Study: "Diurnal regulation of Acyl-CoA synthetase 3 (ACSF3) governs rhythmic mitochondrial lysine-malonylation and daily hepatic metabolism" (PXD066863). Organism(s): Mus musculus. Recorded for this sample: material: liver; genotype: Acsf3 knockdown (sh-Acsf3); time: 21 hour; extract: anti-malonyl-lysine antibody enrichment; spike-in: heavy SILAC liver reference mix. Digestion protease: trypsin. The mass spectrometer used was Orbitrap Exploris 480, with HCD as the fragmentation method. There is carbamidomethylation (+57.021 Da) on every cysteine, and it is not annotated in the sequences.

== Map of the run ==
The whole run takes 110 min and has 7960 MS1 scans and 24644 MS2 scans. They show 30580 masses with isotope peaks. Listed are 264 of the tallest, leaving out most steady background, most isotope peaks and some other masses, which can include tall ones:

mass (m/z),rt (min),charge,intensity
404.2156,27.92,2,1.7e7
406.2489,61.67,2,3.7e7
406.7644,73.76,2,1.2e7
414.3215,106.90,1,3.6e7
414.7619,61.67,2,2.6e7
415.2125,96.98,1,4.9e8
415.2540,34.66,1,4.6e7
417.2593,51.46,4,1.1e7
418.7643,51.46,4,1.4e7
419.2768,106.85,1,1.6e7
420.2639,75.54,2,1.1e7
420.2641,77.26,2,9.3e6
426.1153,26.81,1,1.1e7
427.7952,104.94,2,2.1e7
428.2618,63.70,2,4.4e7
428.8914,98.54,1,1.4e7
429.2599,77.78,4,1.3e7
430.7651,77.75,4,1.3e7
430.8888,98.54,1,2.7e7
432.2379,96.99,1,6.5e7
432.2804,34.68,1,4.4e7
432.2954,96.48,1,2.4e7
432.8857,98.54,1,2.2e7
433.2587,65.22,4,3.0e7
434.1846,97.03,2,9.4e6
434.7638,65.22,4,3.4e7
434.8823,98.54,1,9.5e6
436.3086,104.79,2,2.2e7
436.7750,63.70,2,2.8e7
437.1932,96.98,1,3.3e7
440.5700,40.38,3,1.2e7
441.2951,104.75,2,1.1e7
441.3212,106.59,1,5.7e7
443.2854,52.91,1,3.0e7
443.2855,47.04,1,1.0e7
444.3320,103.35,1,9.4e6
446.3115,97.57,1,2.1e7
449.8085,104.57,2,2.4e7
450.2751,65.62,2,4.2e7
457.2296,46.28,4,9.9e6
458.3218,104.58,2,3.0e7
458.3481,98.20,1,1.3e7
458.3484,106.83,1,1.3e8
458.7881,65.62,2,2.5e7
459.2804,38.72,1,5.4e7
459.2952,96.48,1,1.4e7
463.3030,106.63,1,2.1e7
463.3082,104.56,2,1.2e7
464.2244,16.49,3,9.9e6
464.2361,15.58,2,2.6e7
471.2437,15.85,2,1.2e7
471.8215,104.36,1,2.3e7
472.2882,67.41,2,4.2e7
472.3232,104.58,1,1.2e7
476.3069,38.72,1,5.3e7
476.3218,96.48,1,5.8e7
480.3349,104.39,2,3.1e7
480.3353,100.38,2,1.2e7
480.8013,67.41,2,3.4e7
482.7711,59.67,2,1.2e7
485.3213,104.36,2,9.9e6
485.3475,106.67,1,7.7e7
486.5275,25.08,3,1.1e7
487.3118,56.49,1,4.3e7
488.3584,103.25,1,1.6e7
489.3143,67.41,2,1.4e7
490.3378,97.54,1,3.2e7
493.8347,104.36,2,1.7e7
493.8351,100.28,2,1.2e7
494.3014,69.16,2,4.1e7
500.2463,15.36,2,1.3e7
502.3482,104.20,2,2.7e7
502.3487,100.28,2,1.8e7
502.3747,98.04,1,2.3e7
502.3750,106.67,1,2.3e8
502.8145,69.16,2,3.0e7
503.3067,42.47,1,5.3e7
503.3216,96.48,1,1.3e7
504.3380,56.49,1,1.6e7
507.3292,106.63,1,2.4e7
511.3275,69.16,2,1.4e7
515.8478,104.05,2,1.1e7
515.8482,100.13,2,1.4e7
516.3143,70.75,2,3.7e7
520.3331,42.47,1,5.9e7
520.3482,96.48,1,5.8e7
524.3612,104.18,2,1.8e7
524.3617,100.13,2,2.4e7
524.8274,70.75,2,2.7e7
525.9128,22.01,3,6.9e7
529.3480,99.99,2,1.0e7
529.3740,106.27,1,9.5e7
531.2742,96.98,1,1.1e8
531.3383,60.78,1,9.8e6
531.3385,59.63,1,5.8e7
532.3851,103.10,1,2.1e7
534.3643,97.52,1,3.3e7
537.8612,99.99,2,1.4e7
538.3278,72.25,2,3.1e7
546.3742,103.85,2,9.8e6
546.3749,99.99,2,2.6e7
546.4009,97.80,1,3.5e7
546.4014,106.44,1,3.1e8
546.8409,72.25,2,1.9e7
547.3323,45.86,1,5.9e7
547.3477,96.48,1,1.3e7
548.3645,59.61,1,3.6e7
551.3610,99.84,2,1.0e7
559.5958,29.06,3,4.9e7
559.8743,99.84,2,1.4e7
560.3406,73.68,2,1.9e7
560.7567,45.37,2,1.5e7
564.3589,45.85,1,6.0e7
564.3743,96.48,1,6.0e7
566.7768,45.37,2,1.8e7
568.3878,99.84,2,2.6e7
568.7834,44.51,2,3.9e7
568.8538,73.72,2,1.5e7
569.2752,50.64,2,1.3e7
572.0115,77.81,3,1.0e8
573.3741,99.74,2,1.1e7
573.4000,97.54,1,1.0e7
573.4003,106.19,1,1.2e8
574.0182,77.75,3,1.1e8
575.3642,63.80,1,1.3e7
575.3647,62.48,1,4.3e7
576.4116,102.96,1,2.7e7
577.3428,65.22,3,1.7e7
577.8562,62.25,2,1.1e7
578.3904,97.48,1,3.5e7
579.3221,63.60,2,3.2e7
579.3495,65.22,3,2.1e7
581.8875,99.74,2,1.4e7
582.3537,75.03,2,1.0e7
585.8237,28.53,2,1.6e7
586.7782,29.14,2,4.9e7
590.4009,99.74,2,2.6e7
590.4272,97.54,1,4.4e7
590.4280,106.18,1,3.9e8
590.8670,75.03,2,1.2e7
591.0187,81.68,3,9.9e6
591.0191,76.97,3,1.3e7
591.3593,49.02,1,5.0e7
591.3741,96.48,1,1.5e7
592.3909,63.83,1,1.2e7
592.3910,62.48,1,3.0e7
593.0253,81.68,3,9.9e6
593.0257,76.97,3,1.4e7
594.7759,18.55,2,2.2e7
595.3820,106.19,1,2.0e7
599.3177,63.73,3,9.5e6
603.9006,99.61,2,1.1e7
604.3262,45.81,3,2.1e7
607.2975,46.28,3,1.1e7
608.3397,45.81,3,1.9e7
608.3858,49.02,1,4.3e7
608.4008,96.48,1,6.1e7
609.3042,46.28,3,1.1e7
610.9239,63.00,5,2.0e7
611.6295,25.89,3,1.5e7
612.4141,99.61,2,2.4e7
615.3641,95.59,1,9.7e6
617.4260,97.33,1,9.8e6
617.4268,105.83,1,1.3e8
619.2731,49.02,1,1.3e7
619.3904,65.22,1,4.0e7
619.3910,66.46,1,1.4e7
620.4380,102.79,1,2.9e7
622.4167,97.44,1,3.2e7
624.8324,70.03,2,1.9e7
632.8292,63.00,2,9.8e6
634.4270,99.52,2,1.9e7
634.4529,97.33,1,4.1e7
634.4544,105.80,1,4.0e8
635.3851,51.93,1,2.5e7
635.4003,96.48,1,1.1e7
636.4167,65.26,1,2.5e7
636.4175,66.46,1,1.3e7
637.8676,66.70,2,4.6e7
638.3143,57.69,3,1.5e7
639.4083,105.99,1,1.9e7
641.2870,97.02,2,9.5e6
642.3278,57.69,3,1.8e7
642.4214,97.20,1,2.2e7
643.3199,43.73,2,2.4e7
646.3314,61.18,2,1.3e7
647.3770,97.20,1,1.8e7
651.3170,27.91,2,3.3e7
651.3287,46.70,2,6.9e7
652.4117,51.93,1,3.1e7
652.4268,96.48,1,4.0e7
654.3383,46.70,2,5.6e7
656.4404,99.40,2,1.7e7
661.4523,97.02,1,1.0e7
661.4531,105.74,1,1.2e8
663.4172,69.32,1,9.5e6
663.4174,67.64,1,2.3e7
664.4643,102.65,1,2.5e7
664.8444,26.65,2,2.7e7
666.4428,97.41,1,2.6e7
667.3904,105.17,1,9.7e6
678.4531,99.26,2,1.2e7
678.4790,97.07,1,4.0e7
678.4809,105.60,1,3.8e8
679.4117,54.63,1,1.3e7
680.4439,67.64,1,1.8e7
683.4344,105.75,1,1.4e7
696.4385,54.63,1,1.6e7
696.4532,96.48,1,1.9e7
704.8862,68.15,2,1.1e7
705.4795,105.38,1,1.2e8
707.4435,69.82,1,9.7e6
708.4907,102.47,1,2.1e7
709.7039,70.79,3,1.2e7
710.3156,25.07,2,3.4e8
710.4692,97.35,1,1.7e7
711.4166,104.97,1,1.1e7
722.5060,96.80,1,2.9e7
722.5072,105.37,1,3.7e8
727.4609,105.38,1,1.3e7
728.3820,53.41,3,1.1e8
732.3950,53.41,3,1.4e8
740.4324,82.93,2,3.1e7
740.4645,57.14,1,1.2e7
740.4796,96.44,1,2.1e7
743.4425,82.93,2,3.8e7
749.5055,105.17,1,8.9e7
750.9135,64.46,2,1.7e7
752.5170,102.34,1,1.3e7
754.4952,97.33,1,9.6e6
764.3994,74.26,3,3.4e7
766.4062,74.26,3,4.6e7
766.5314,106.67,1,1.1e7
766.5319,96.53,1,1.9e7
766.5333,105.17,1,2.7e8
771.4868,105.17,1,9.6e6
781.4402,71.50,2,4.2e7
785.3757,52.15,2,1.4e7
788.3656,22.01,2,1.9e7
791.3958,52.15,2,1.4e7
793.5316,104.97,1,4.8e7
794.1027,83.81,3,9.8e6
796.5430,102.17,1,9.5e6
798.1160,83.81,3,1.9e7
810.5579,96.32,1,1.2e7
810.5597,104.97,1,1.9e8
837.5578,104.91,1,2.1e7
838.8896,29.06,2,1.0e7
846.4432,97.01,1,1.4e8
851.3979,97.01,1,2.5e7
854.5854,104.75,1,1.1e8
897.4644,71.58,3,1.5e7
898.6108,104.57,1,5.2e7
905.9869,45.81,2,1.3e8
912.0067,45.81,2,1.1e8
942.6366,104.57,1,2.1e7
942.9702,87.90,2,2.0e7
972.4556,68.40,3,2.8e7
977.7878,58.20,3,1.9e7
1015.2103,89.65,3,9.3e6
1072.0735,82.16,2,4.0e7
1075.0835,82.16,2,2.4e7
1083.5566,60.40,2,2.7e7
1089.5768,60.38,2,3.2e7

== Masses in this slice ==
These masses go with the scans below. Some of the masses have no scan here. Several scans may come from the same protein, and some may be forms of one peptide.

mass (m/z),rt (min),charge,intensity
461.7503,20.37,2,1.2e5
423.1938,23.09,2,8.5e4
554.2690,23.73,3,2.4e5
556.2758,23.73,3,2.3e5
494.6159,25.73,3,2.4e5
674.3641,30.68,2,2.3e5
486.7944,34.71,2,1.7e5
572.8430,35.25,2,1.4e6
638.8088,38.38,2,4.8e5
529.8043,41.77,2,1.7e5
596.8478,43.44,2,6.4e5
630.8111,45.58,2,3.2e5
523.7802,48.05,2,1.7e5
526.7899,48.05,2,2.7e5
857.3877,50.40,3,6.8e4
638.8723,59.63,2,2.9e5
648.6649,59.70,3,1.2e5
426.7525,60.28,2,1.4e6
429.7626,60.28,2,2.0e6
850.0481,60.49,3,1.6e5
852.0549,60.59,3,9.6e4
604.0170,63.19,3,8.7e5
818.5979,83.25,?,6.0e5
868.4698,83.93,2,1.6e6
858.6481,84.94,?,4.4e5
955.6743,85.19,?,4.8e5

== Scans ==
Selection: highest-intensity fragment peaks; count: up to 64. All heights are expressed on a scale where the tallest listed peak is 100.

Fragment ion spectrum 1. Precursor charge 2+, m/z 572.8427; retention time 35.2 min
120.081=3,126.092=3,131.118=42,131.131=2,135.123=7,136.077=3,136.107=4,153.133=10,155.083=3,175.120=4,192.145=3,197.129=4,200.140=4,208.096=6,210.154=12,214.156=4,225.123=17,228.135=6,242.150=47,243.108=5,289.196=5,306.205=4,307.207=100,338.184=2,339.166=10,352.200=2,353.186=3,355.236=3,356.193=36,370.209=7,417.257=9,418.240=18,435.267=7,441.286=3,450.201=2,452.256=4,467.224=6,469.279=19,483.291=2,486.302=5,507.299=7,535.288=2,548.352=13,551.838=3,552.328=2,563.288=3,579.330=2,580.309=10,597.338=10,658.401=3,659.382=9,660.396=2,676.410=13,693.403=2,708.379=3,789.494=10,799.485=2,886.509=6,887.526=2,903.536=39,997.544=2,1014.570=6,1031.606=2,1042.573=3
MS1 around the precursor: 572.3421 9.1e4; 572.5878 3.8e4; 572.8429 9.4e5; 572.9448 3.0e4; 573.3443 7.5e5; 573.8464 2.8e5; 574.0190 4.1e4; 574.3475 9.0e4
Call: LQNLQLQPGK(+6)
Probability correct: 0.99
Source protein: Sterol carrier protein 2 (Scp2, P32020)
Assigned peaks: y1 at 153.133 | y2 at 210.154 | y3 at 307.207 | y4 at 435.267 | y5 at 548.352 | y6 at 676.410 | y7 at 789.494 | y8 at 903.536 | b2 at 242.150 | b3 at 356.193 | b4 at 469.279 | b5 at 597.338 | y1-H2O at 135.123 | y1-NH3 at 136.107 | y2-H2O at 192.145 | y3-H2O at 289.196 | y4-H2O at 417.257 | y4-NH3 at 418.240 | y6-NH3 at 659.382 | y8-NH3 at 886.509 | y9-NH3 at 1014.570 | b2-NH3 at 225.123 | b3-H2O at 338.184 | b3-NH3 at 339.166 | b4-NH3 at 452.256 | b5-H2O at 579.330 | b5-NH3 at 580.309 | a2 at 214.156 | a4 at 441.286 | internal PG at 155.083 | internal NL-CO at 200.140 | internal NL at 228.135 | internal QN at 243.108 | internal LQL at 355.236 | internal QLQ at 370.209 | internal LQLQ at 483.291

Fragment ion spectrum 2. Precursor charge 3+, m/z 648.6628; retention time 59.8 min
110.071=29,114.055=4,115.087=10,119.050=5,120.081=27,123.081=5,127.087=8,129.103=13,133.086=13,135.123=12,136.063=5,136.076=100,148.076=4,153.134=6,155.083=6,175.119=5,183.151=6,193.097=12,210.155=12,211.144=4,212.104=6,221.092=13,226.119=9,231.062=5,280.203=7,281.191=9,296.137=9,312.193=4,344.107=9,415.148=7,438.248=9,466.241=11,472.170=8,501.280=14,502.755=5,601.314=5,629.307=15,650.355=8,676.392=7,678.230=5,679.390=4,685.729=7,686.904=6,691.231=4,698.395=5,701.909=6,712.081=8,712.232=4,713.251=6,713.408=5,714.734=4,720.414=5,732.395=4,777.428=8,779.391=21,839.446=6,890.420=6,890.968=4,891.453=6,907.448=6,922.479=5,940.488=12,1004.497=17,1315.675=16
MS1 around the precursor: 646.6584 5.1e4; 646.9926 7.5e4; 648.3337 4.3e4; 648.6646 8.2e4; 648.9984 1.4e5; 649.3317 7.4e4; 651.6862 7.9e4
Call: YGLSAHPITPQMFGYAGK(+6)
Probability correct: 0.99
Source protein: Sterol carrier protein 2 (Scp2, P32020)
Assigned peaks: y1 at 153.134 | y2 at 210.155 | y3 at 281.191 | y5 at 501.280 | y7 at 779.391 | y8 at 907.448 | y9 at 1004.497 | y9 2+ at 502.755 | y12 at 1315.675 | y17 2+ at 890.968 | b2 at 221.092 | b6 at 629.307 | b8 at 839.446 | b9 at 940.488 | y1-H2O at 135.123 | y8-NH3 at 890.420 | y11-NH3 2+ at 601.314 | b9-H2O at 922.479 | a2 at 193.097 | internal PI-CO at 183.151 | internal PI at 211.144 | internal PQ at 226.119 | internal SAH at 296.137 | internal PIT at 312.193 | Imm-H at 110.071 | Imm-F at 120.081 | Imm-Y at 136.076

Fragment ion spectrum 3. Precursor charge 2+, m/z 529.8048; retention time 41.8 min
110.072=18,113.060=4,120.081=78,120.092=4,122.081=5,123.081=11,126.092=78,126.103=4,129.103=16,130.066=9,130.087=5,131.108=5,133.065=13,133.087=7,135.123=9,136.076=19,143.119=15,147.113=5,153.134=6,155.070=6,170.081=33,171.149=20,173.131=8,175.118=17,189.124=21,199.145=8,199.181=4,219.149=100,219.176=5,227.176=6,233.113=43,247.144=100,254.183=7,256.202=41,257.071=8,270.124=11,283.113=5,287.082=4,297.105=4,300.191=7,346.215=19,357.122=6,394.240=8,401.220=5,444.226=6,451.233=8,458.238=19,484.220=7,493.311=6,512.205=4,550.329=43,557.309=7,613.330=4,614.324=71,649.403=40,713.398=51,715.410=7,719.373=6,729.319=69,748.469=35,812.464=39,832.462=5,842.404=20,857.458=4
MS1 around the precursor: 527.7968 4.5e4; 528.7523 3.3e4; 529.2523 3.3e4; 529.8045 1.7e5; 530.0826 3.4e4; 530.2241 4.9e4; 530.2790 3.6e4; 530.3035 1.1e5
Call: VFVVGVGM(ox)TK(+6)
Probability correct: 0.99
Source protein: Sterol carrier protein 2 (Scp2, P32020)
Assigned peaks: y1 at 153.134 | y2 at 254.183 | y3 at 401.220 | y4 at 458.238 | y5 at 557.309 | y6 at 614.324 | y7 at 713.398 | y8 at 812.464 | b2 at 247.144 | b3 at 346.215 | y1-H2O at 135.123 | y4-CH4SO at 394.240 | y5-CH4SO at 493.311 | y6-CH4SO at 550.329 | y7-CH4SO at 649.403 | y8-CH4SO at 748.469 | a2 at 219.149 | Imm-F at 120.081

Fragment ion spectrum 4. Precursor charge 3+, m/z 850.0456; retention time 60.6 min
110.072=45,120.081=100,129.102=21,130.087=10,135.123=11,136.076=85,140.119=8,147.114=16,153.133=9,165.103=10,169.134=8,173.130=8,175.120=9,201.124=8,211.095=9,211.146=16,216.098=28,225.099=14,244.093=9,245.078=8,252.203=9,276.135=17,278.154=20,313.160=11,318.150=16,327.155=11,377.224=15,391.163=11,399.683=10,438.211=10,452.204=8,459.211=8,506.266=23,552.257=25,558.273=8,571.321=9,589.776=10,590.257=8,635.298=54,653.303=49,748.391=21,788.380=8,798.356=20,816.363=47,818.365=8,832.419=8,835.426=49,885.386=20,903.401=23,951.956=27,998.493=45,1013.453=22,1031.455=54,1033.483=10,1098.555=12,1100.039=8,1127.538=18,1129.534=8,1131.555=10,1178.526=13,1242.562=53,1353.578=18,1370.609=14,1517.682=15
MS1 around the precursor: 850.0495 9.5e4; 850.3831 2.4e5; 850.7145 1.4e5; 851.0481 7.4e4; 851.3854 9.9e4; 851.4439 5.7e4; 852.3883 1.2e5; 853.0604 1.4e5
Call: HSVNNTYSQFQDEYSLEEVMK
Probability correct: 0.99
Source protein: Sterol carrier protein 2 (Scp2, P32020)
Assigned peaks: y1 at 147.114 | y2 at 278.154 | y3 at 377.224 | y4 at 506.266 | y6 at 748.391 | y7 at 835.426 | y8 at 998.493 | y9 at 1127.538 | y10 at 1242.562 | y11 at 1370.609 | y12 at 1517.682 | b2 at 225.099 | b4 at 438.211 | b5 at 552.257 | b6 at 653.303 | b6 2+ at 327.155 | b7 at 816.363 | b8 at 903.401 | b8 2+ at 452.204 | b9 at 1031.455 | b10 at 1178.526 | b10 2+ at 589.776 | y1-H2O at 129.102 | y1-NH3 at 130.087 | y11-NH3 at 1353.578 | b4-NH3 2+ at 211.095 | b6-H2O 2+ at 318.150 | b7-H2O at 798.356 | b7-H2O 2+ at 399.683 | b8-H2O at 885.386 | b9-H2O at 1013.453 | internal SL-CO at 173.130 | internal SL at 201.124 | internal NT at 216.098 | internal QD at 244.093 | internal DE at 245.078 | internal QF at 276.135 | internal FQD at 391.163 | internal SLEE at 459.211 | Imm-H at 110.072 | Imm-F at 120.081 | Imm-Y at 136.076

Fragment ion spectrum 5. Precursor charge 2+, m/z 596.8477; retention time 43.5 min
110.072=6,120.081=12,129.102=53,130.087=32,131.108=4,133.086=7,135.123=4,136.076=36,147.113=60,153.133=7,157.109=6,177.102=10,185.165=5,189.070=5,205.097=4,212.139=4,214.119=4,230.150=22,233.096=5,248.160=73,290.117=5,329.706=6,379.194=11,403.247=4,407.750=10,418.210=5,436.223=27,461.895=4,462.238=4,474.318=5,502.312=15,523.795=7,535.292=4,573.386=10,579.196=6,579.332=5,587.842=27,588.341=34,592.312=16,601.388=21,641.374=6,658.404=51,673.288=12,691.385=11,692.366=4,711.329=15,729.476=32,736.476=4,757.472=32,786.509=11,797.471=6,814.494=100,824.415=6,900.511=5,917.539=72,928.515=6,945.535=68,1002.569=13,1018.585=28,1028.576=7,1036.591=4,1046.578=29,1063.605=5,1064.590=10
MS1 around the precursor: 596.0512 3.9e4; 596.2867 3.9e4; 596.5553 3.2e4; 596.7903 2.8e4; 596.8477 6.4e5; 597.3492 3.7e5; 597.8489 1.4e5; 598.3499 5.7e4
Against scan 3, this peptide measures about 134.09 Da heavier. Moved by the same mass: scan 3's y3 to 535.292 (y5 here), y4 to 592.312 (y6 here), y5 to 691.385 (y7 here).
Call: RVFVVGVGMTK
Probability correct: 0.99
Source protein: Sterol carrier protein 2 (Scp2, P32020)
Assigned peaks: y1 at 147.113 | y2 at 248.160 | y4 at 436.223 | y5 at 535.292 | y6 at 592.312 | y7 at 691.385 | y10 at 1036.591 | b3 at 403.247 | b4 at 502.312 | b5 at 601.388 | b6 at 658.404 | b6 2+ at 329.706 | b7 at 757.472 | b8 at 814.494 | b8 2+ at 407.750 | b9 at 945.535 | b10 at 1046.578 | b10 2+ at 523.795 | y1-H2O at 129.102 | y1-NH3 at 130.087 | y2-H2O at 230.150 | y4-H2O at 418.210 | y10-H2O at 1018.585 | b6-NH3 at 641.374 | b8-NH3 at 797.471 | b9-NH3 at 928.515 | b10-H2O at 1028.576 | a4 at 474.318 | a5 at 573.386 | a7 at 729.476 | a9 at 917.539 | parent-H2O 2+ at 587.842 | parent-NH3 2+ at 588.341 | internal GM at 189.070 | internal GVG at 214.119 | internal MT at 233.096 | internal GMT at 290.117 | Imm-F at 120.081

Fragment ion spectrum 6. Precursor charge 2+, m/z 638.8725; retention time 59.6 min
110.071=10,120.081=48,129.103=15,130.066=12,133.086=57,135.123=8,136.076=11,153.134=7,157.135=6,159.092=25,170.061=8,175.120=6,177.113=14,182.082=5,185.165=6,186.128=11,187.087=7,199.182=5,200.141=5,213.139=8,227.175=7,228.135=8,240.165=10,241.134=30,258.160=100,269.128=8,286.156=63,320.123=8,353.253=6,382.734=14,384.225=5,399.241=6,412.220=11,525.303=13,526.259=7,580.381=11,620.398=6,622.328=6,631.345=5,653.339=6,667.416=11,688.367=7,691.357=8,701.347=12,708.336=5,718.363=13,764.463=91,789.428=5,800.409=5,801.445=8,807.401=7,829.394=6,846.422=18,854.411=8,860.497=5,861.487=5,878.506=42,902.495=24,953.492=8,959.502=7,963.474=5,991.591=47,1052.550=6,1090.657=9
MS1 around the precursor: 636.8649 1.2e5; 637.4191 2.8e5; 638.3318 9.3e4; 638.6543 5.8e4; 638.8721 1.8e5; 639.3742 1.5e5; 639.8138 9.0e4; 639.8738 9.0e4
Call: WVINPSGGLISK(+6)
Probability correct: 0.99
Source protein: Sterol carrier protein 2 (Scp2, P32020)
Assigned peaks: y1 at 153.134 | y2 at 240.165 | y3 at 353.253 | y6 at 580.381 | y7 at 667.416 | y8 at 764.463 | y8 2+ at 382.734 | y9 at 878.506 | y10 at 991.591 | y11 at 1090.657 | b2 at 286.156 | b3 at 399.241 | y1-H2O at 135.123 | y9-H2O at 860.497 | y9-NH3 at 861.487 | a2 at 258.160 | internal LI-CO at 199.182 | internal IN-CO at 200.141 | internal LI at 227.175 | internal IN at 228.135 | internal INPS at 412.220 | internal PSGGLI at 525.303 | Imm-W at 159.092

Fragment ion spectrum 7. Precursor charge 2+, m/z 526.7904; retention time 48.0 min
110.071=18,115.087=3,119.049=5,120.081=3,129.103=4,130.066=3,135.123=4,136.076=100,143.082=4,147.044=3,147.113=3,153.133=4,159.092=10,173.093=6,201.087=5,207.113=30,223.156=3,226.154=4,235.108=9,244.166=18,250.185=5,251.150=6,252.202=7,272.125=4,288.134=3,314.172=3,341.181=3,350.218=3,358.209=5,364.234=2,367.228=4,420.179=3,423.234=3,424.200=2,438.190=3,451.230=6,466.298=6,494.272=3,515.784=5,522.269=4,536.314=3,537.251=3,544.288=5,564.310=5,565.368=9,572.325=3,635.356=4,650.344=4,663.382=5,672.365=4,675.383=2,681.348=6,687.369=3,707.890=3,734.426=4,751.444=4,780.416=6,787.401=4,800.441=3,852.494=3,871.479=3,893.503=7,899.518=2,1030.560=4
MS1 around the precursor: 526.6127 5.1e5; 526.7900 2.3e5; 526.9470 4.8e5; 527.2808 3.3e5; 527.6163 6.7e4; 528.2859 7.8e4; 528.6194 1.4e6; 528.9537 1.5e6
Call: EATWVVDVK(+6)
Probability correct: 0.90
Source protein: Sterol carrier protein 2 (Scp2, P32020)
Assigned peaks: y1 at 153.133 | y2 at 252.202 | y3 at 367.228 | y4 at 466.298 | y5 at 565.368 | y6 at 751.444 | y7 at 852.494 | b2 at 201.087 | y1-H2O at 135.123 | y6-NH3 at 734.426 | a2 at 173.093 | Imm-W at 159.092

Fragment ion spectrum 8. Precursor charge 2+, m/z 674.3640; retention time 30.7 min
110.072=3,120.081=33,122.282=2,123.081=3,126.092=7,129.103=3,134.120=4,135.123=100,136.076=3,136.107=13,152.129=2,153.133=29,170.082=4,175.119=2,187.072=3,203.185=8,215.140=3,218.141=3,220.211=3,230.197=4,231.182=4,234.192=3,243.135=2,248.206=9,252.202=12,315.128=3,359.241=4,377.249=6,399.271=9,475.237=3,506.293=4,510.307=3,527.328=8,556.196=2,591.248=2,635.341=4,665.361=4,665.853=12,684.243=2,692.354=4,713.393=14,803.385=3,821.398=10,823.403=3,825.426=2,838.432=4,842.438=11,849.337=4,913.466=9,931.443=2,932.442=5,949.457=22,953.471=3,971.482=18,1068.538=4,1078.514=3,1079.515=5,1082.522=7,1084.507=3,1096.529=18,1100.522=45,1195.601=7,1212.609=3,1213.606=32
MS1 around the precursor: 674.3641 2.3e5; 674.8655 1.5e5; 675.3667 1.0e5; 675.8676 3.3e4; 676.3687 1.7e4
Call: K(+6)LEEEGEQFVK(+6)
Probability correct: 0.99
Source protein: Sterol carrier protein 2 (Scp2, P32020)
Assigned peaks: y1 at 153.133 | y2 at 252.202 | y3 at 399.271 | y4 at 527.328 | y6 at 713.393 | y7 at 842.438 | y8 at 971.482 | y9 at 1100.522 | y10 at 1213.606 | b2 at 248.206 | b3 at 377.249 | b4 at 506.293 | b5 at 635.341 | b6 at 692.354 | b7 at 821.398 | b8 at 949.457 | b8 2+ at 475.237 | b9 at 1096.529 | b10 at 1195.601 | y1-H2O at 135.123 | y1-NH3 at 136.107 | y2-H2O at 234.192 | y4-NH3 at 510.307 | y8-H2O at 953.471 | y9-H2O at 1082.522 | b2-H2O at 230.197 | b2-NH3 at 231.182 | b3-H2O at 359.241 | b7-H2O at 803.385 | b8-H2O at 931.443 | b8-NH3 at 932.442 | b9-H2O at 1078.514 | a2 at 220.211 | a9 at 1068.538 | parent-H2O 2+ at 665.361 | parent-NH3 2+ at 665.853 | internal EG at 187.072 | internal LE-CO at 215.140 | internal LE at 243.135 | internal GEQ at 315.128 | Imm-F at 120.081

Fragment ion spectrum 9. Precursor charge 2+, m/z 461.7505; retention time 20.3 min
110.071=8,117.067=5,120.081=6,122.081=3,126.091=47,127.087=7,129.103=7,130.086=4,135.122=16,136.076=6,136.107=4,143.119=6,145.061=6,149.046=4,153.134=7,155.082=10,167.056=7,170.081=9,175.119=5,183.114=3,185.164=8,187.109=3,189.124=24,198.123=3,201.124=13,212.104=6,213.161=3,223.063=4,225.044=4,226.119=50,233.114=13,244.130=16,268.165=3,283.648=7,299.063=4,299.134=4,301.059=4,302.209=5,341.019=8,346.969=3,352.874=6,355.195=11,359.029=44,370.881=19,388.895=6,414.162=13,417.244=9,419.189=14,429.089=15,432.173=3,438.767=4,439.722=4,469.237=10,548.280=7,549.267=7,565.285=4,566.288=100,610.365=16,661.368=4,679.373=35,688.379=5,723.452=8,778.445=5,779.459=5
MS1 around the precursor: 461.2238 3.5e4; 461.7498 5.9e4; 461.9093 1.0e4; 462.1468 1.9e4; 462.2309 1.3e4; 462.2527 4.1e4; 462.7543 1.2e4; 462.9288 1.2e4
Call: GSVLPNSDK(+6)
Probability correct: 0.99
Source protein: Sterol carrier protein 2 (Scp2, P32020)
Assigned peaks: y1 at 153.134 | y2 at 268.165 | y3 at 355.195 | y4 at 469.237 | y5 at 566.288 | y5 2+ at 283.648 | y6 at 679.373 | y7 at 778.445 | b2 at 145.061 | b3 at 244.130 | y1-H2O at 135.122 | y1-NH3 at 136.107 | y5-H2O at 548.280 | y5-NH3 at 549.267 | y6-H2O at 661.368 | b3-H2O at 226.119 | a2 at 117.067 | internal PNS at 299.134 | internal PNSD at 414.162

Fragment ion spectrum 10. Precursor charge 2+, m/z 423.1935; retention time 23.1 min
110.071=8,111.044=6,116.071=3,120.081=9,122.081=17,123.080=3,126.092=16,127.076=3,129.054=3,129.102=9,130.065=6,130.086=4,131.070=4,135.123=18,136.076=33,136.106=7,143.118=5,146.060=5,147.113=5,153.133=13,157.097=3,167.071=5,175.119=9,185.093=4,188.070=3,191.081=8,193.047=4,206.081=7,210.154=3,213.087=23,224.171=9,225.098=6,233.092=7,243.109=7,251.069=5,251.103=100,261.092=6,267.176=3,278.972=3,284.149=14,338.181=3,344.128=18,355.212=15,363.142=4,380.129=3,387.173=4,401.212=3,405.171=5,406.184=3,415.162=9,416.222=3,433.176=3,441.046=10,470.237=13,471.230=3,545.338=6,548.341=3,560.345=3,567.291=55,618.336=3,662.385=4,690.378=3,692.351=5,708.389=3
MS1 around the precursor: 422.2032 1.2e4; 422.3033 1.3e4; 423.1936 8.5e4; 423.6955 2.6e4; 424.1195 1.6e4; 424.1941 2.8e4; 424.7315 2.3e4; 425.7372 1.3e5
Call: DYPDMAK(+6)
Probability correct: 0.99
Source protein: Sterol carrier protein 2 (Scp2, P32020)
Assigned peaks: y1 at 153.133 | y2 at 224.171 | y3 at 355.212 | y4 at 470.237 | y5 at 567.291 | y5 2+ at 284.149 | y1-H2O at 135.123 | y1-NH3 at 136.106 | y3-NH3 at 338.181 | a2 at 251.103 | internal PD-CO at 185.093 | internal PD at 213.087 | internal PDM at 344.128 | internal PDMA at 415.162 | Imm-Y at 136.076

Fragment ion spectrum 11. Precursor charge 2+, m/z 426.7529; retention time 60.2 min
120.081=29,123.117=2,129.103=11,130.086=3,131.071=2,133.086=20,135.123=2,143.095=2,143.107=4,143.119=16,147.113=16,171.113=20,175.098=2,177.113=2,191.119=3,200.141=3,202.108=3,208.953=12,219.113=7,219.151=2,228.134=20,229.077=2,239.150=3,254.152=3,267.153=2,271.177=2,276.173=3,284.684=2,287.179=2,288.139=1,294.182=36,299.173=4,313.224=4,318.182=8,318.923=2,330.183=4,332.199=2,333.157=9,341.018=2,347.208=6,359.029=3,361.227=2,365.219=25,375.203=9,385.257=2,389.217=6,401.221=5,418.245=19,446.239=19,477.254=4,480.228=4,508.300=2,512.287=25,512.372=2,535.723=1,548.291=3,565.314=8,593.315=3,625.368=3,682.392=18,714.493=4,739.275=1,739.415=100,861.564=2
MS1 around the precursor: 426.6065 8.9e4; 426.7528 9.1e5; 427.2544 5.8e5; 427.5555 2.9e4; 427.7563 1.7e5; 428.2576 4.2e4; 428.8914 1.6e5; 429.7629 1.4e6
Call: IGGIFAFK
Probability correct: 0.99
Source protein: Sterol carrier protein 2 (Scp2, P32020)
Assigned peaks: y1 at 147.113 | y2 at 294.182 | y3 at 365.219 | y4 at 512.287 | y5 at 625.368 | y6 at 682.392 | y7 at 739.415 | b2 at 171.113 | b3 at 228.134 | y1-H2O at 129.103 | y1-NH3 at 130.086 | y2-H2O at 276.173 | y3-H2O at 347.208 | a2 at 143.119 | a3 at 200.141 | internal FA-CO at 191.119 | internal FA at 219.113 | internal GIF at 318.182 | internal IFA at 332.199 | internal GGIF at 375.203 | internal GIFA at 389.217 | Imm-F at 120.081

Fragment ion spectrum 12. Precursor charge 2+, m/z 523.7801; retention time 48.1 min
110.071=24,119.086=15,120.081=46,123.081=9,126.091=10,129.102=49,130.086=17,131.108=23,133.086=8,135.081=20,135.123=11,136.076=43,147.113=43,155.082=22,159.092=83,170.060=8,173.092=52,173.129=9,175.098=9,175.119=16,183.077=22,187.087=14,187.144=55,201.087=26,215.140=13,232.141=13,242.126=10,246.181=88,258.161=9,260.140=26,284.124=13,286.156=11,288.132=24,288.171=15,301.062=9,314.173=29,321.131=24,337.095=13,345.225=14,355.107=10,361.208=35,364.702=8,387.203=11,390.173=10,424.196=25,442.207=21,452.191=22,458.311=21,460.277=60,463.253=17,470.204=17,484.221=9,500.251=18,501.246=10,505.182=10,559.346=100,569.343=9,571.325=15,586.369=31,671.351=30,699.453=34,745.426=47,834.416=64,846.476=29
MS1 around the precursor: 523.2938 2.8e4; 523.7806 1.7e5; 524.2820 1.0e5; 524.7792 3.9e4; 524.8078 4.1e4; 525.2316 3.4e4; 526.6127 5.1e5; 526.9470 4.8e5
Relative to scan 7, this peptide measures about 6.02 Da lighter. The peaks in common include that scan's b2. Moved by the same mass: that scan's y1 to 147.113, y2 to 246.181, y3 to 361.208, y4 to 460.277, y5 to 559.346.
Call: EATWVVDVK
Probability correct: 0.99
Source protein: Sterol carrier protein 2 (Scp2, P32020)
Assigned peaks: y1 at 147.113 | y2 at 246.181 | y3 at 361.208 | y4 at 460.277 | y5 at 559.346 | y6 at 745.426 | y7 at 846.476 | b2 at 201.087 | y1-H2O at 129.102 | y1-NH3 at 130.086 | y6-NH3 2+ at 364.702 | b2-H2O at 183.077 | b3-H2O at 284.124 | b4-H2O at 470.204 | a2 at 173.092 | internal VVD at 314.173 | internal TWV at 387.203 | internal WVVD at 500.251 | Imm-W at 159.092

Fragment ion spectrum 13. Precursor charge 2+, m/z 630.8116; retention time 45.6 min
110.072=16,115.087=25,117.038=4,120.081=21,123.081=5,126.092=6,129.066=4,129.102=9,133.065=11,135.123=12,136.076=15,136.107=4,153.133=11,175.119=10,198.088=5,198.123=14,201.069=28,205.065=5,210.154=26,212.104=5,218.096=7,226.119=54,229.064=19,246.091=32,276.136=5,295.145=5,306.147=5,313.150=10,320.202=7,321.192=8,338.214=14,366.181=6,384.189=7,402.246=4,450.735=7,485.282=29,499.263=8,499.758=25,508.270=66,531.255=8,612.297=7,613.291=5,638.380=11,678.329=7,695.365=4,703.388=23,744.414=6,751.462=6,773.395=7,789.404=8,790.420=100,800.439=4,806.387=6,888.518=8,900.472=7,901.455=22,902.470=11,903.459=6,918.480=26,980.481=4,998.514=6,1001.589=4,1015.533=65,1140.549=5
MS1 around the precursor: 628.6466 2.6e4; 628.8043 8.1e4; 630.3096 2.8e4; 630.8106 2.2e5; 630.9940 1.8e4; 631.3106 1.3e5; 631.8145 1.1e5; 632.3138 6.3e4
Call: MNPQSAFFQGK(+6)
Probability correct: 0.99
Source protein: Sterol carrier protein 2 (Scp2, P32020)
Assigned peaks: y1 at 153.133 | y2 at 210.154 | y3 at 338.214 | y4 at 485.282 | y6 at 703.388 | y7 at 790.420 | y8 at 918.480 | y9 at 1015.533 | y9 2+ at 508.270 | b2 at 246.091 | y1-H2O at 135.123 | y1-NH3 at 136.107 | y3-H2O at 320.202 | y7-NH3 at 773.395 | y8-H2O at 900.472 | y8-NH3 at 901.455 | y8-H2O 2+ at 450.735 | y9-NH3 at 998.514 | y9-H2O 2+ at 499.263 | y9-NH3 2+ at 499.758 | b2-NH3 at 229.064 | a2 at 218.096 | internal PQ-CO at 198.123 | internal NP at 212.104 | internal PQ at 226.119 | internal FQ at 276.136 | internal FF at 295.145 | internal SAF at 306.147 | internal PQS at 313.150 | internal AFF at 366.181 | internal PQSA at 384.189 | internal PQSAF at 531.255 | internal PQSAFF at 678.329 | Imm-F at 120.081

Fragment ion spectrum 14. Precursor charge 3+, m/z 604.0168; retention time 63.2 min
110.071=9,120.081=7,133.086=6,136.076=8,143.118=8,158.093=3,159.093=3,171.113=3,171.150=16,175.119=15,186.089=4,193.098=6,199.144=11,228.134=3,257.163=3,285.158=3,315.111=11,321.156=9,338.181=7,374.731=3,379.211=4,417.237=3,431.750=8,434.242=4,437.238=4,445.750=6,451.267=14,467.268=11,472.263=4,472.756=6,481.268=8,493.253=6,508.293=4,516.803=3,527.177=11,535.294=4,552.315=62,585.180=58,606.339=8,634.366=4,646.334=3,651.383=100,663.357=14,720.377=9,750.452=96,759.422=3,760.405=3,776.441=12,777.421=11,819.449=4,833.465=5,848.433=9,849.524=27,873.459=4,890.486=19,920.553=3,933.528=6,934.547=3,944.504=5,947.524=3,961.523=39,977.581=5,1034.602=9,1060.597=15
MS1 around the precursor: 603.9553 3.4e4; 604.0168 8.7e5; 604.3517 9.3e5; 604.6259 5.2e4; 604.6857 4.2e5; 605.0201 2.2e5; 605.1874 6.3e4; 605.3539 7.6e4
Call: LQHNLGLGGAVVVTLYR
Probability correct: 0.99
Source protein: Sterol carrier protein 2 (Scp2, P32020)
Assigned peaks: y1 at 175.119 | y2 at 338.181 | y3 at 451.267 | y4 at 552.315 | y5 at 651.383 | y6 at 750.452 | y7 at 849.524 | y8 at 920.553 | y9 at 977.581 | y10 at 1034.602 | b3 at 379.211 | b4 at 493.253 | b5 at 606.339 | b6 at 663.357 | b7 at 776.441 | b8 at 833.465 | b8 2+ at 417.237 | b9 at 890.486 | b9 2+ at 445.750 | b10 at 961.523 | b10 2+ at 481.268 | b11 at 1060.597 | y1-NH3 at 158.093 | y2-NH3 at 321.156 | y3-NH3 at 434.242 | y4-NH3 at 535.294 | y5-NH3 at 634.366 | b6-NH3 at 646.334 | b7-NH3 at 759.422 | b9-NH3 at 873.459 | b9-NH3 2+ at 437.238 | b10-NH3 at 944.504 | b10-H2O 2+ at 472.263 | b10-NH3 2+ at 472.756 | a10 at 933.528 | internal LG-CO at 143.118 | internal LG at 171.113 | internal VV-CO at 171.150 | internal GGA at 186.089 | internal VV at 199.144 | internal NL at 228.134 | internal NLG at 285.158 | Imm-H at 110.071 | Imm-Y at 136.076

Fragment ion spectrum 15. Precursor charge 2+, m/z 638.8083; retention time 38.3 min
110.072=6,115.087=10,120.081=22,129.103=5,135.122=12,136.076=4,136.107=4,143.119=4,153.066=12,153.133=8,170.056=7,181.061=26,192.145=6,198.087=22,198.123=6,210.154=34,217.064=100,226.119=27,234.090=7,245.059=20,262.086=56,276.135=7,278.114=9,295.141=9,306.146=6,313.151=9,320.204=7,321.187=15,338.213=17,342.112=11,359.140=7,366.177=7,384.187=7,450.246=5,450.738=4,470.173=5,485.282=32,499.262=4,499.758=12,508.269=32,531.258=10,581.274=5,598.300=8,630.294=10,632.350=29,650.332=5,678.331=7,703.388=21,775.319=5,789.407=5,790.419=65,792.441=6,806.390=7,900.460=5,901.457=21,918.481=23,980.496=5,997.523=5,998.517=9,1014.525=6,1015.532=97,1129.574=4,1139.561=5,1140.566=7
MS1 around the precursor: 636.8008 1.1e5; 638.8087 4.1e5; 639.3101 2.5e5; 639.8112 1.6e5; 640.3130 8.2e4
Compared with scan 13, this peptide measures about 15.99 Da heavier. Recurring here: that scan's y2, y3, y4, y6, y7, y8, y9 and y9 2+. Shifted by that mass: scan 13's b2 to 262.086.
Call: M(ox)NPQSAFFQGK(+6)
Probability correct: 0.99
Source protein: Sterol carrier protein 2 (Scp2, P32020)
Assigned peaks: y1 at 153.133 | y2 at 210.154 | y3 at 338.213 | y4 at 485.282 | y5 at 632.350 | y6 at 703.388 | y7 at 790.419 | y8 at 918.481 | y9 at 1015.532 | y9 2+ at 508.269 | y10 at 1129.574 | b2 at 262.086 | b3 at 359.140 | y1-H2O at 135.122 | y1-NH3 at 136.107 | y2-H2O at 192.145 | y3-H2O at 320.204 | y3-NH3 at 321.187 | y8-H2O at 900.460 | y8-NH3 at 901.457 | y8-H2O 2+ at 450.738 | y9-H2O at 997.523 | y9-H2O 2+ at 499.262 | y9-NH3 2+ at 499.758 | b2-CH4SO at 198.087 | b2-NH3 at 245.059 | b3-CH4SO at 295.141 | b3-NH3 at 342.112 | b4-NH3 at 470.173 | a2 at 234.090 | parent-NH3 2+ at 630.294 | internal PQ-CO at 198.123 | internal PQ at 226.119 | internal FQ at 276.135 | internal SAF at 306.146 | internal PQS at 313.151 | internal PQSA at 384.187 | internal PQSAF at 531.258 | Imm-F at 120.081

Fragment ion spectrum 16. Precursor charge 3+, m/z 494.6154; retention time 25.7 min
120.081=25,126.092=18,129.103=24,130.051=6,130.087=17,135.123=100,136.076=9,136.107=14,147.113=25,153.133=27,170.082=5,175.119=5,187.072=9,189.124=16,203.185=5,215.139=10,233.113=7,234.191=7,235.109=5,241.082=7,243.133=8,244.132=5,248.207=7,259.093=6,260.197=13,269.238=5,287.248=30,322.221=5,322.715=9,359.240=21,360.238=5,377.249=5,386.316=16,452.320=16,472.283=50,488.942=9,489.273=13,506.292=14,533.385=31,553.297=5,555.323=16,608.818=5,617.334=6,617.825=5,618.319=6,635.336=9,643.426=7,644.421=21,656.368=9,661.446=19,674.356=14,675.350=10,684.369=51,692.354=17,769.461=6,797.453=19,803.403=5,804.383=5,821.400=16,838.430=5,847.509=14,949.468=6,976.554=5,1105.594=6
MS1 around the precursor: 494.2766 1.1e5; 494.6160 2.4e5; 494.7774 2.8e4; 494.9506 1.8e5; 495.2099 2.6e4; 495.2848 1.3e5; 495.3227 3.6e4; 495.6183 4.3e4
Relative to scan 8, this peptide measures about 134.11 Da heavier. Shared peaks include that scan's b2, b3, b4, b5, b6, b7 and y1. Moved by the same mass: that scan's y2 to 386.316 (y3 here), y3 to 533.385 (y4 here), y4 to 661.446 (y5 here), y6 to 847.509 (y7 here), y7 to 976.554 (y8 here).
Call: K(+6)LEEEGEQFVK(+6)K(+6)
Probability correct: 0.99
Source protein: Sterol carrier protein 2 (Scp2, P32020)
Assigned peaks: y1 at 153.133 | y2 at 287.248 | y3 at 386.316 | y4 at 533.385 | y5 at 661.446 | y7 at 847.509 | y8 at 976.554 | y9 at 1105.594 | y9 2+ at 553.297 | y10 2+ at 617.825 | b2 at 248.207 | b3 at 377.249 | b4 at 506.292 | b5 at 635.336 | b6 at 692.354 | b7 at 821.400 | y1-H2O at 135.123 | y1-NH3 at 136.107 | y2-H2O at 269.238 | y5-NH3 at 644.421 | y5-NH3 2+ at 322.715 | y10-H2O 2+ at 608.818 | b3-H2O at 359.240 | parent-NH3 3+ at 488.942 | internal EG at 187.072 | internal LE-CO at 215.139 | internal VK(+6) at 234.191 | internal EE-H2O at 241.082 | internal LE at 243.133 | internal EE at 259.093 | Imm-F at 120.081 | parent-NH3 3+ isotope at 489.273

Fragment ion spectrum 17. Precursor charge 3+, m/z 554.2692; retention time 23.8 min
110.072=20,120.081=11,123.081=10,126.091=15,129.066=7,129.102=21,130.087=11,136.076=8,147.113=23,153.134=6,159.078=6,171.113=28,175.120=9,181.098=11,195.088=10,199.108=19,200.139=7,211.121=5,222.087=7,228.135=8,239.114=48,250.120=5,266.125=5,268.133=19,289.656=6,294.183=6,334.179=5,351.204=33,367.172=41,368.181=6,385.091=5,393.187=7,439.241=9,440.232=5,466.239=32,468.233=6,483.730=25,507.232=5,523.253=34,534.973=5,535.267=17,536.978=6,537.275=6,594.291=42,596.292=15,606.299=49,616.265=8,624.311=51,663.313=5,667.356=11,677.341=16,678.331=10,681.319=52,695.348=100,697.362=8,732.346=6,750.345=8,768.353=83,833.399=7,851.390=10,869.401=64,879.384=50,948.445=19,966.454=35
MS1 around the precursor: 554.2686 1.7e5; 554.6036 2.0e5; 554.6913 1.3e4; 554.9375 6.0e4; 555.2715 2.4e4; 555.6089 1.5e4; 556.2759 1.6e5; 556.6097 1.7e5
Call: THQVSAAPTSSAGDGFK
Probability correct: 0.99
Source protein: Sterol carrier protein 2 (Scp2, P32020)
Assigned peaks: y1 at 147.113 | y2 at 294.183 | y3 at 351.204 | y5 at 523.253 | y6 at 594.291 | y7 at 681.319 | y8 at 768.353 | y9 at 869.401 | y10 at 966.454 | y10 2+ at 483.730 | b2 at 239.114 | b3 at 367.172 | b4 at 466.239 | b6 at 624.311 | b7 at 695.348 | y1-H2O at 129.102 | y1-NH3 at 130.087 | y3-NH3 at 334.179 | y7-H2O at 663.313 | y8-H2O at 750.345 | y9-H2O at 851.390 | y10-H2O at 948.445 | b5-H2O at 535.267 | b5-H2O 2+ at 268.133 | b6-H2O at 606.299 | b7-H2O at 677.341 | a2 at 211.121 | a7 at 667.356 | internal AG at 129.066 | internal SA at 159.078 | internal PT-CO at 171.113 | internal PT-H2O at 181.098 | internal PT at 199.108 | internal QV-CO at 200.139 | internal QV at 228.135 | internal HQ at 266.125 | Imm-H at 110.072 | Imm-F at 120.081

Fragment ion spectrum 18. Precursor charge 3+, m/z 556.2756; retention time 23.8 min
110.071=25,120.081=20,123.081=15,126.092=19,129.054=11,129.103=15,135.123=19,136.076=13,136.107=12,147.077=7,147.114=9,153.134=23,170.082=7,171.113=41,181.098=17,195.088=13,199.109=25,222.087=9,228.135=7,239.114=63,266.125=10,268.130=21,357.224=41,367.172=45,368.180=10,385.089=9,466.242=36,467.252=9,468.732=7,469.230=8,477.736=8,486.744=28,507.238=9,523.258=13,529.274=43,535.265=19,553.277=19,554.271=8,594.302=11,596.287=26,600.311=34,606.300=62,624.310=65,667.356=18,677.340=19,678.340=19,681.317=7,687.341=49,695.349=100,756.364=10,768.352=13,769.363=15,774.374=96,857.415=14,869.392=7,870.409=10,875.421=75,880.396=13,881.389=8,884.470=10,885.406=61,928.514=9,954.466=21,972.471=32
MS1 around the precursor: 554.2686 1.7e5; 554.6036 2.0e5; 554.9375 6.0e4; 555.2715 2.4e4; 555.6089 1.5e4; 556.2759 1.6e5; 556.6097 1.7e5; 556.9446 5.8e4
Relative to scan 17, the neutral mass is about 6.02 Da heavier. Recurring here: scan 17's b2, b3, b4, b6 and b7. Moved by the same mass: that scan's y1 to 153.134, y3 to 357.224, y5 to 529.274, y6 to 600.311, y7 to 687.341.
Call: THQVSAAPTSSAGDGFK(+6)
Probability correct: 0.99
Source protein: Sterol carrier protein 2 (Scp2, P32020)
Assigned peaks: y1 at 153.134 | y3 at 357.224 | y5 at 529.274 | y6 at 600.311 | y7 at 687.341 | y8 at 774.374 | y9 at 875.421 | y10 at 972.471 | y10 2+ at 486.744 | b2 at 239.114 | b3 at 367.172 | b4 at 466.242 | b5 at 553.277 | b6 at 624.310 | b7 at 695.349 | y1-H2O at 135.123 | y1-NH3 at 136.107 | y8-H2O at 756.364 | y9-H2O at 857.415 | y10-H2O at 954.466 | y10-H2O 2+ at 477.736 | b5-H2O at 535.265 | b6-H2O at 606.300 | b7-H2O at 677.340 | a7 at 667.356 | internal PT-CO at 171.113 | internal PT-H2O at 181.098 | internal PT at 199.109 | internal QV at 228.135 | internal HQ at 266.125 | Imm-H at 110.071 | Imm-F at 120.081

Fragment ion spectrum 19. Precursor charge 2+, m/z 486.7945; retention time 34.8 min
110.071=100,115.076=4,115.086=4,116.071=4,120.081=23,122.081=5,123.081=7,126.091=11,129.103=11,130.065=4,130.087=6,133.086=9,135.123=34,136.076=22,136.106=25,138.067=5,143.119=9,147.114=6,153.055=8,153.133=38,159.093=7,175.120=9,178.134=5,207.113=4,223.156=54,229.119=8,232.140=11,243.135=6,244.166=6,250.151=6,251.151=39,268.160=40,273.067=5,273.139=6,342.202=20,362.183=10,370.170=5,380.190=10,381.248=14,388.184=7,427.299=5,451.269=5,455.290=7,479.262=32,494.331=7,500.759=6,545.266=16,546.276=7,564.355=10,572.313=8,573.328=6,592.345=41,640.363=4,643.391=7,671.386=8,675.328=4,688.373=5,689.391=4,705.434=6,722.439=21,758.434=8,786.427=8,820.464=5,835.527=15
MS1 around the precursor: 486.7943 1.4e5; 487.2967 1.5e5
Call: HIEVLIDK(+6)
Probability correct: 0.99
Source protein: Sterol carrier protein 2 (Scp2, P32020)
Assigned peaks: y1 at 153.133 | y2 at 268.160 | y3 at 381.248 | y4 at 494.331 | y6 at 722.439 | y7 at 835.527 | b2 at 251.151 | b3 at 380.190 | b4 at 479.262 | b5 at 592.345 | b6 at 705.434 | b7 at 820.464 | y1-H2O at 135.123 | y1-NH3 at 136.106 | y2-H2O at 250.151 | b3-H2O at 362.183 | a2 at 223.156 | a4 at 451.269 | a5 at 564.355 | internal EV at 229.119 | internal IE at 243.135 | internal IEV at 342.202 | internal IEVL at 455.290 | Imm-H at 110.071

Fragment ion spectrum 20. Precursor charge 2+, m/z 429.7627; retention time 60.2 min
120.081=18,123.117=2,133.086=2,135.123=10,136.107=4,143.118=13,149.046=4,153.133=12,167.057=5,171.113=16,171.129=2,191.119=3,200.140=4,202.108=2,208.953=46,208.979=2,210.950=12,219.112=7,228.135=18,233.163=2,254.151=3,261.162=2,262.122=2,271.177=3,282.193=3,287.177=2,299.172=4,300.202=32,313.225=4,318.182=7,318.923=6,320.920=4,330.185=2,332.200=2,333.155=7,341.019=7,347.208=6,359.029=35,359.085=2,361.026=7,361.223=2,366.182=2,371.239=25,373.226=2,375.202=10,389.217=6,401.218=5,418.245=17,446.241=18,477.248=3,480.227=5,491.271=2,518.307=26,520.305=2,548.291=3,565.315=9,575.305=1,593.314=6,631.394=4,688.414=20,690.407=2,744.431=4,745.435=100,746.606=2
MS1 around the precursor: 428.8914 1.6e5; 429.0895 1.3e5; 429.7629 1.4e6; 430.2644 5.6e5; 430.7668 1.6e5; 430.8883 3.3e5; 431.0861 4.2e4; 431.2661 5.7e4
Against scan 11, this peptide measures about 6.02 Da heavier. Recurring here: scan 11's b2 and b3. Shifted by that mass: scan 11's y1 to 153.133, y2 to 300.202, y3 to 371.239, y4 to 518.307, y5 to 631.394.
Call: IGGIFAFK(+6)
Probability correct: 0.99
Source protein: Sterol carrier protein 2 (Scp2, P32020)
Assigned peaks: y1 at 153.133 | y2 at 300.202 | y3 at 371.239 | y4 at 518.307 | y5 at 631.394 | y6 at 688.414 | y7 at 745.435 | b2 at 171.113 | b3 at 228.135 | y1-H2O at 135.123 | y1-NH3 at 136.107 | y2-H2O at 282.193 | a2 at 143.118 | a3 at 200.140 | internal FA-CO at 191.119 | internal FA at 219.112 | internal IF-CO at 233.163 | internal IF at 261.162 | internal GIF at 318.182 | internal IFA at 332.200 | internal FAF at 366.182 | internal GGIF at 375.202 | internal GIFA at 389.217 | Imm-F at 120.081

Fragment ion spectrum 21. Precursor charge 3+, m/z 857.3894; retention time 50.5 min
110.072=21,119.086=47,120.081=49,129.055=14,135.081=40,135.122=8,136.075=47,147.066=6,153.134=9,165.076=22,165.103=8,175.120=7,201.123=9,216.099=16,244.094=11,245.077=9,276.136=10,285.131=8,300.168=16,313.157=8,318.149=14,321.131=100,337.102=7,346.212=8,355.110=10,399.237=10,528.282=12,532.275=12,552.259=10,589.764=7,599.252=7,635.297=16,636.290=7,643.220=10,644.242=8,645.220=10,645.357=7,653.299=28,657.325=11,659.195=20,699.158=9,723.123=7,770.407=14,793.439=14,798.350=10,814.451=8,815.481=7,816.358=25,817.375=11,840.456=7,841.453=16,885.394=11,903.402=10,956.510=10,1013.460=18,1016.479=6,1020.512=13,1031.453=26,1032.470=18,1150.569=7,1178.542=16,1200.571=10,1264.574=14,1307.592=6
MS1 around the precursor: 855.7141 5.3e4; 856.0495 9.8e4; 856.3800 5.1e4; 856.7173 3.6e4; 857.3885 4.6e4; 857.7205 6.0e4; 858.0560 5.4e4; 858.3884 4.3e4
Against scan 4, this peptide measures about 22.03 Da heavier. Recurring here: that scan's b5, b6, b7, b8, b9, b10 and b10 2+. Moved by the same mass: that scan's y6 to 770.407, y8 to 1020.512, y10 to 1264.574.
Call: HSVNNTYSQFQDEYSLEEVM(ox)K(+6)
Probability correct: 0.99
Source protein: Sterol carrier protein 2 (Scp2, P32020)
Assigned peaks: y1 at 153.134 | y2 at 300.168 | y3 at 399.237 | y4 at 528.282 | y5 at 657.325 | y6 at 770.407 | y8 at 1020.512 | y10 at 1264.574 | b5 at 552.259 | b6 at 653.299 | b7 at 816.358 | b8 at 903.402 | b9 at 1031.453 | b10 at 1178.542 | b10 2+ at 589.764 | y1-H2O at 135.122 | y7-CH4SO at 793.439 | y8-CH4SO at 956.510 | y10-CH4SO at 1200.571 | b6-H2O at 635.297 | b6-H2O 2+ at 318.149 | b7-H2O at 798.350 | b8-H2O at 885.394 | b9-H2O at 1013.460 | internal SL at 201.123 | internal NT at 216.099 | internal QD at 244.094 | internal DE at 245.077 | internal QF at 276.136 | Imm-H at 110.072 | Imm-F at 120.081 | Imm-Y at 136.075

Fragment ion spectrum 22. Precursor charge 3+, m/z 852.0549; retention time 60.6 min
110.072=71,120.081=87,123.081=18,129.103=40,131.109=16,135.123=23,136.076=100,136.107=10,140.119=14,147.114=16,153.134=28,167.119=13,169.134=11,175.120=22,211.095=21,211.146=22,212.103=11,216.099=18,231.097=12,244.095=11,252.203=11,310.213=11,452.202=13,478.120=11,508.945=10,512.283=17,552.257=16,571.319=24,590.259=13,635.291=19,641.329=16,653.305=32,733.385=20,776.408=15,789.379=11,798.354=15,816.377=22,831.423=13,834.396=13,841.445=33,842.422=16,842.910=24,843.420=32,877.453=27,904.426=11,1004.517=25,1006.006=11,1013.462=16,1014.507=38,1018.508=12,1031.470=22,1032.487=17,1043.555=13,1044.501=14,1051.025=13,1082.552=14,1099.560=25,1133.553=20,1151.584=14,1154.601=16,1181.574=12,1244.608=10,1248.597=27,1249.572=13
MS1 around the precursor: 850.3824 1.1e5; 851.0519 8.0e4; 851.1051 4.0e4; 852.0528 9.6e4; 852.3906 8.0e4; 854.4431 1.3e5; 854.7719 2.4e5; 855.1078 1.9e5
Relative to scan 4, the neutral mass is about 6.03 Da heavier. The peaks in common include that scan's b5, b6, b7, b8 2+ and b9. Moved by the same mass: that scan's y4 to 512.283, y7 to 841.445, y8 to 1004.517, y9 to 1133.553, y10 to 1248.597.
Call: HSVNNTYSQFQDEYSLEEVMK(+6)
Probability correct: 0.98
Source protein: Sterol carrier protein 2 (Scp2, P32020)
Assigned peaks: y1 at 153.134 | y4 at 512.283 | y5 at 641.329 | y7 at 841.445 | y8 at 1004.517 | y9 at 1133.553 | y10 at 1248.597 | b5 at 552.257 | b6 at 653.305 | b7 at 816.377 | b8 2+ at 452.202 | b9 at 1031.470 | y1-H2O at 135.123 | y1-NH3 at 136.107 | b4-NH3 2+ at 211.095 | b6-H2O at 635.291 | b7-H2O at 798.354 | b9-H2O at 1013.462 | internal NT at 216.099 | internal QD at 244.095 | Imm-H at 110.072 | Imm-F at 120.081 | Imm-Y at 136.076

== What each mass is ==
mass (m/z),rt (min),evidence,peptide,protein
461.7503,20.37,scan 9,GSVLPNSDK(+6),Scp2
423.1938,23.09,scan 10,DYPDMAK(+6),Scp2
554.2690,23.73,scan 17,THQVSAAPTSSAGDGFK,Scp2
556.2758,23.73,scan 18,THQVSAAPTSSAGDGFK(+6),Scp2
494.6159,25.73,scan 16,K(+6)LEEEGEQFVK(+6)K(+6),Scp2
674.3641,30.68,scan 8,K(+6)LEEEGEQFVK(+6),Scp2
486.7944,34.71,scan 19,HIEVLIDK(+6),Scp2
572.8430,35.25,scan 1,LQNLQLQPGK(+6),Scp2
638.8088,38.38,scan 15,M(ox)NPQSAFFQGK(+6),Scp2
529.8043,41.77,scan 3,VFVVGVGM(ox)TK(+6),Scp2
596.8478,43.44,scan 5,RVFVVGVGMTK,Scp2
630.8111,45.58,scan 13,MNPQSAFFQGK(+6),Scp2
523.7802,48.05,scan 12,EATWVVDVK,Scp2
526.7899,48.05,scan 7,EATWVVDVK(+6),Scp2
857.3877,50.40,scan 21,HSVNNTYSQFQDEYSLEEVM(ox)K(+6),Scp2
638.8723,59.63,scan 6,WVINPSGGLISK(+6),Scp2
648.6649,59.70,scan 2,YGLSAHPITPQMFGYAGK(+6),Scp2
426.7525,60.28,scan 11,IGGIFAFK,Scp2
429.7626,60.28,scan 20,IGGIFAFK(+6),Scp2
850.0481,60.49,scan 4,HSVNNTYSQFQDEYSLEEVMK,Scp2
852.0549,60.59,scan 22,HSVNNTYSQFQDEYSLEEVMK(+6),Scp2
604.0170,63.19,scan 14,LQHNLGLGGAVVVTLYR,Scp2
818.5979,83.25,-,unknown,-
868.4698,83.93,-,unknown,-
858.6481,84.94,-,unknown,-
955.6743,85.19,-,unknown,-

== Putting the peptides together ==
- Scans 1, 2, 3, 4, 5, 6, 7, 8, 9, 10, 11, 12, 13, 14, 15, 16, 17, 18, 19, 20, 21 and 22: 16 peptides of Sterol carrier protein 2 (Scp2, P32020). These scans cover residues 13-23, 34-40, 143-168, 191-211, 342-353, 388-404, 416-432, 443-462, 471-479, 483-491, 512-522 and 535-544 of its 547 residues.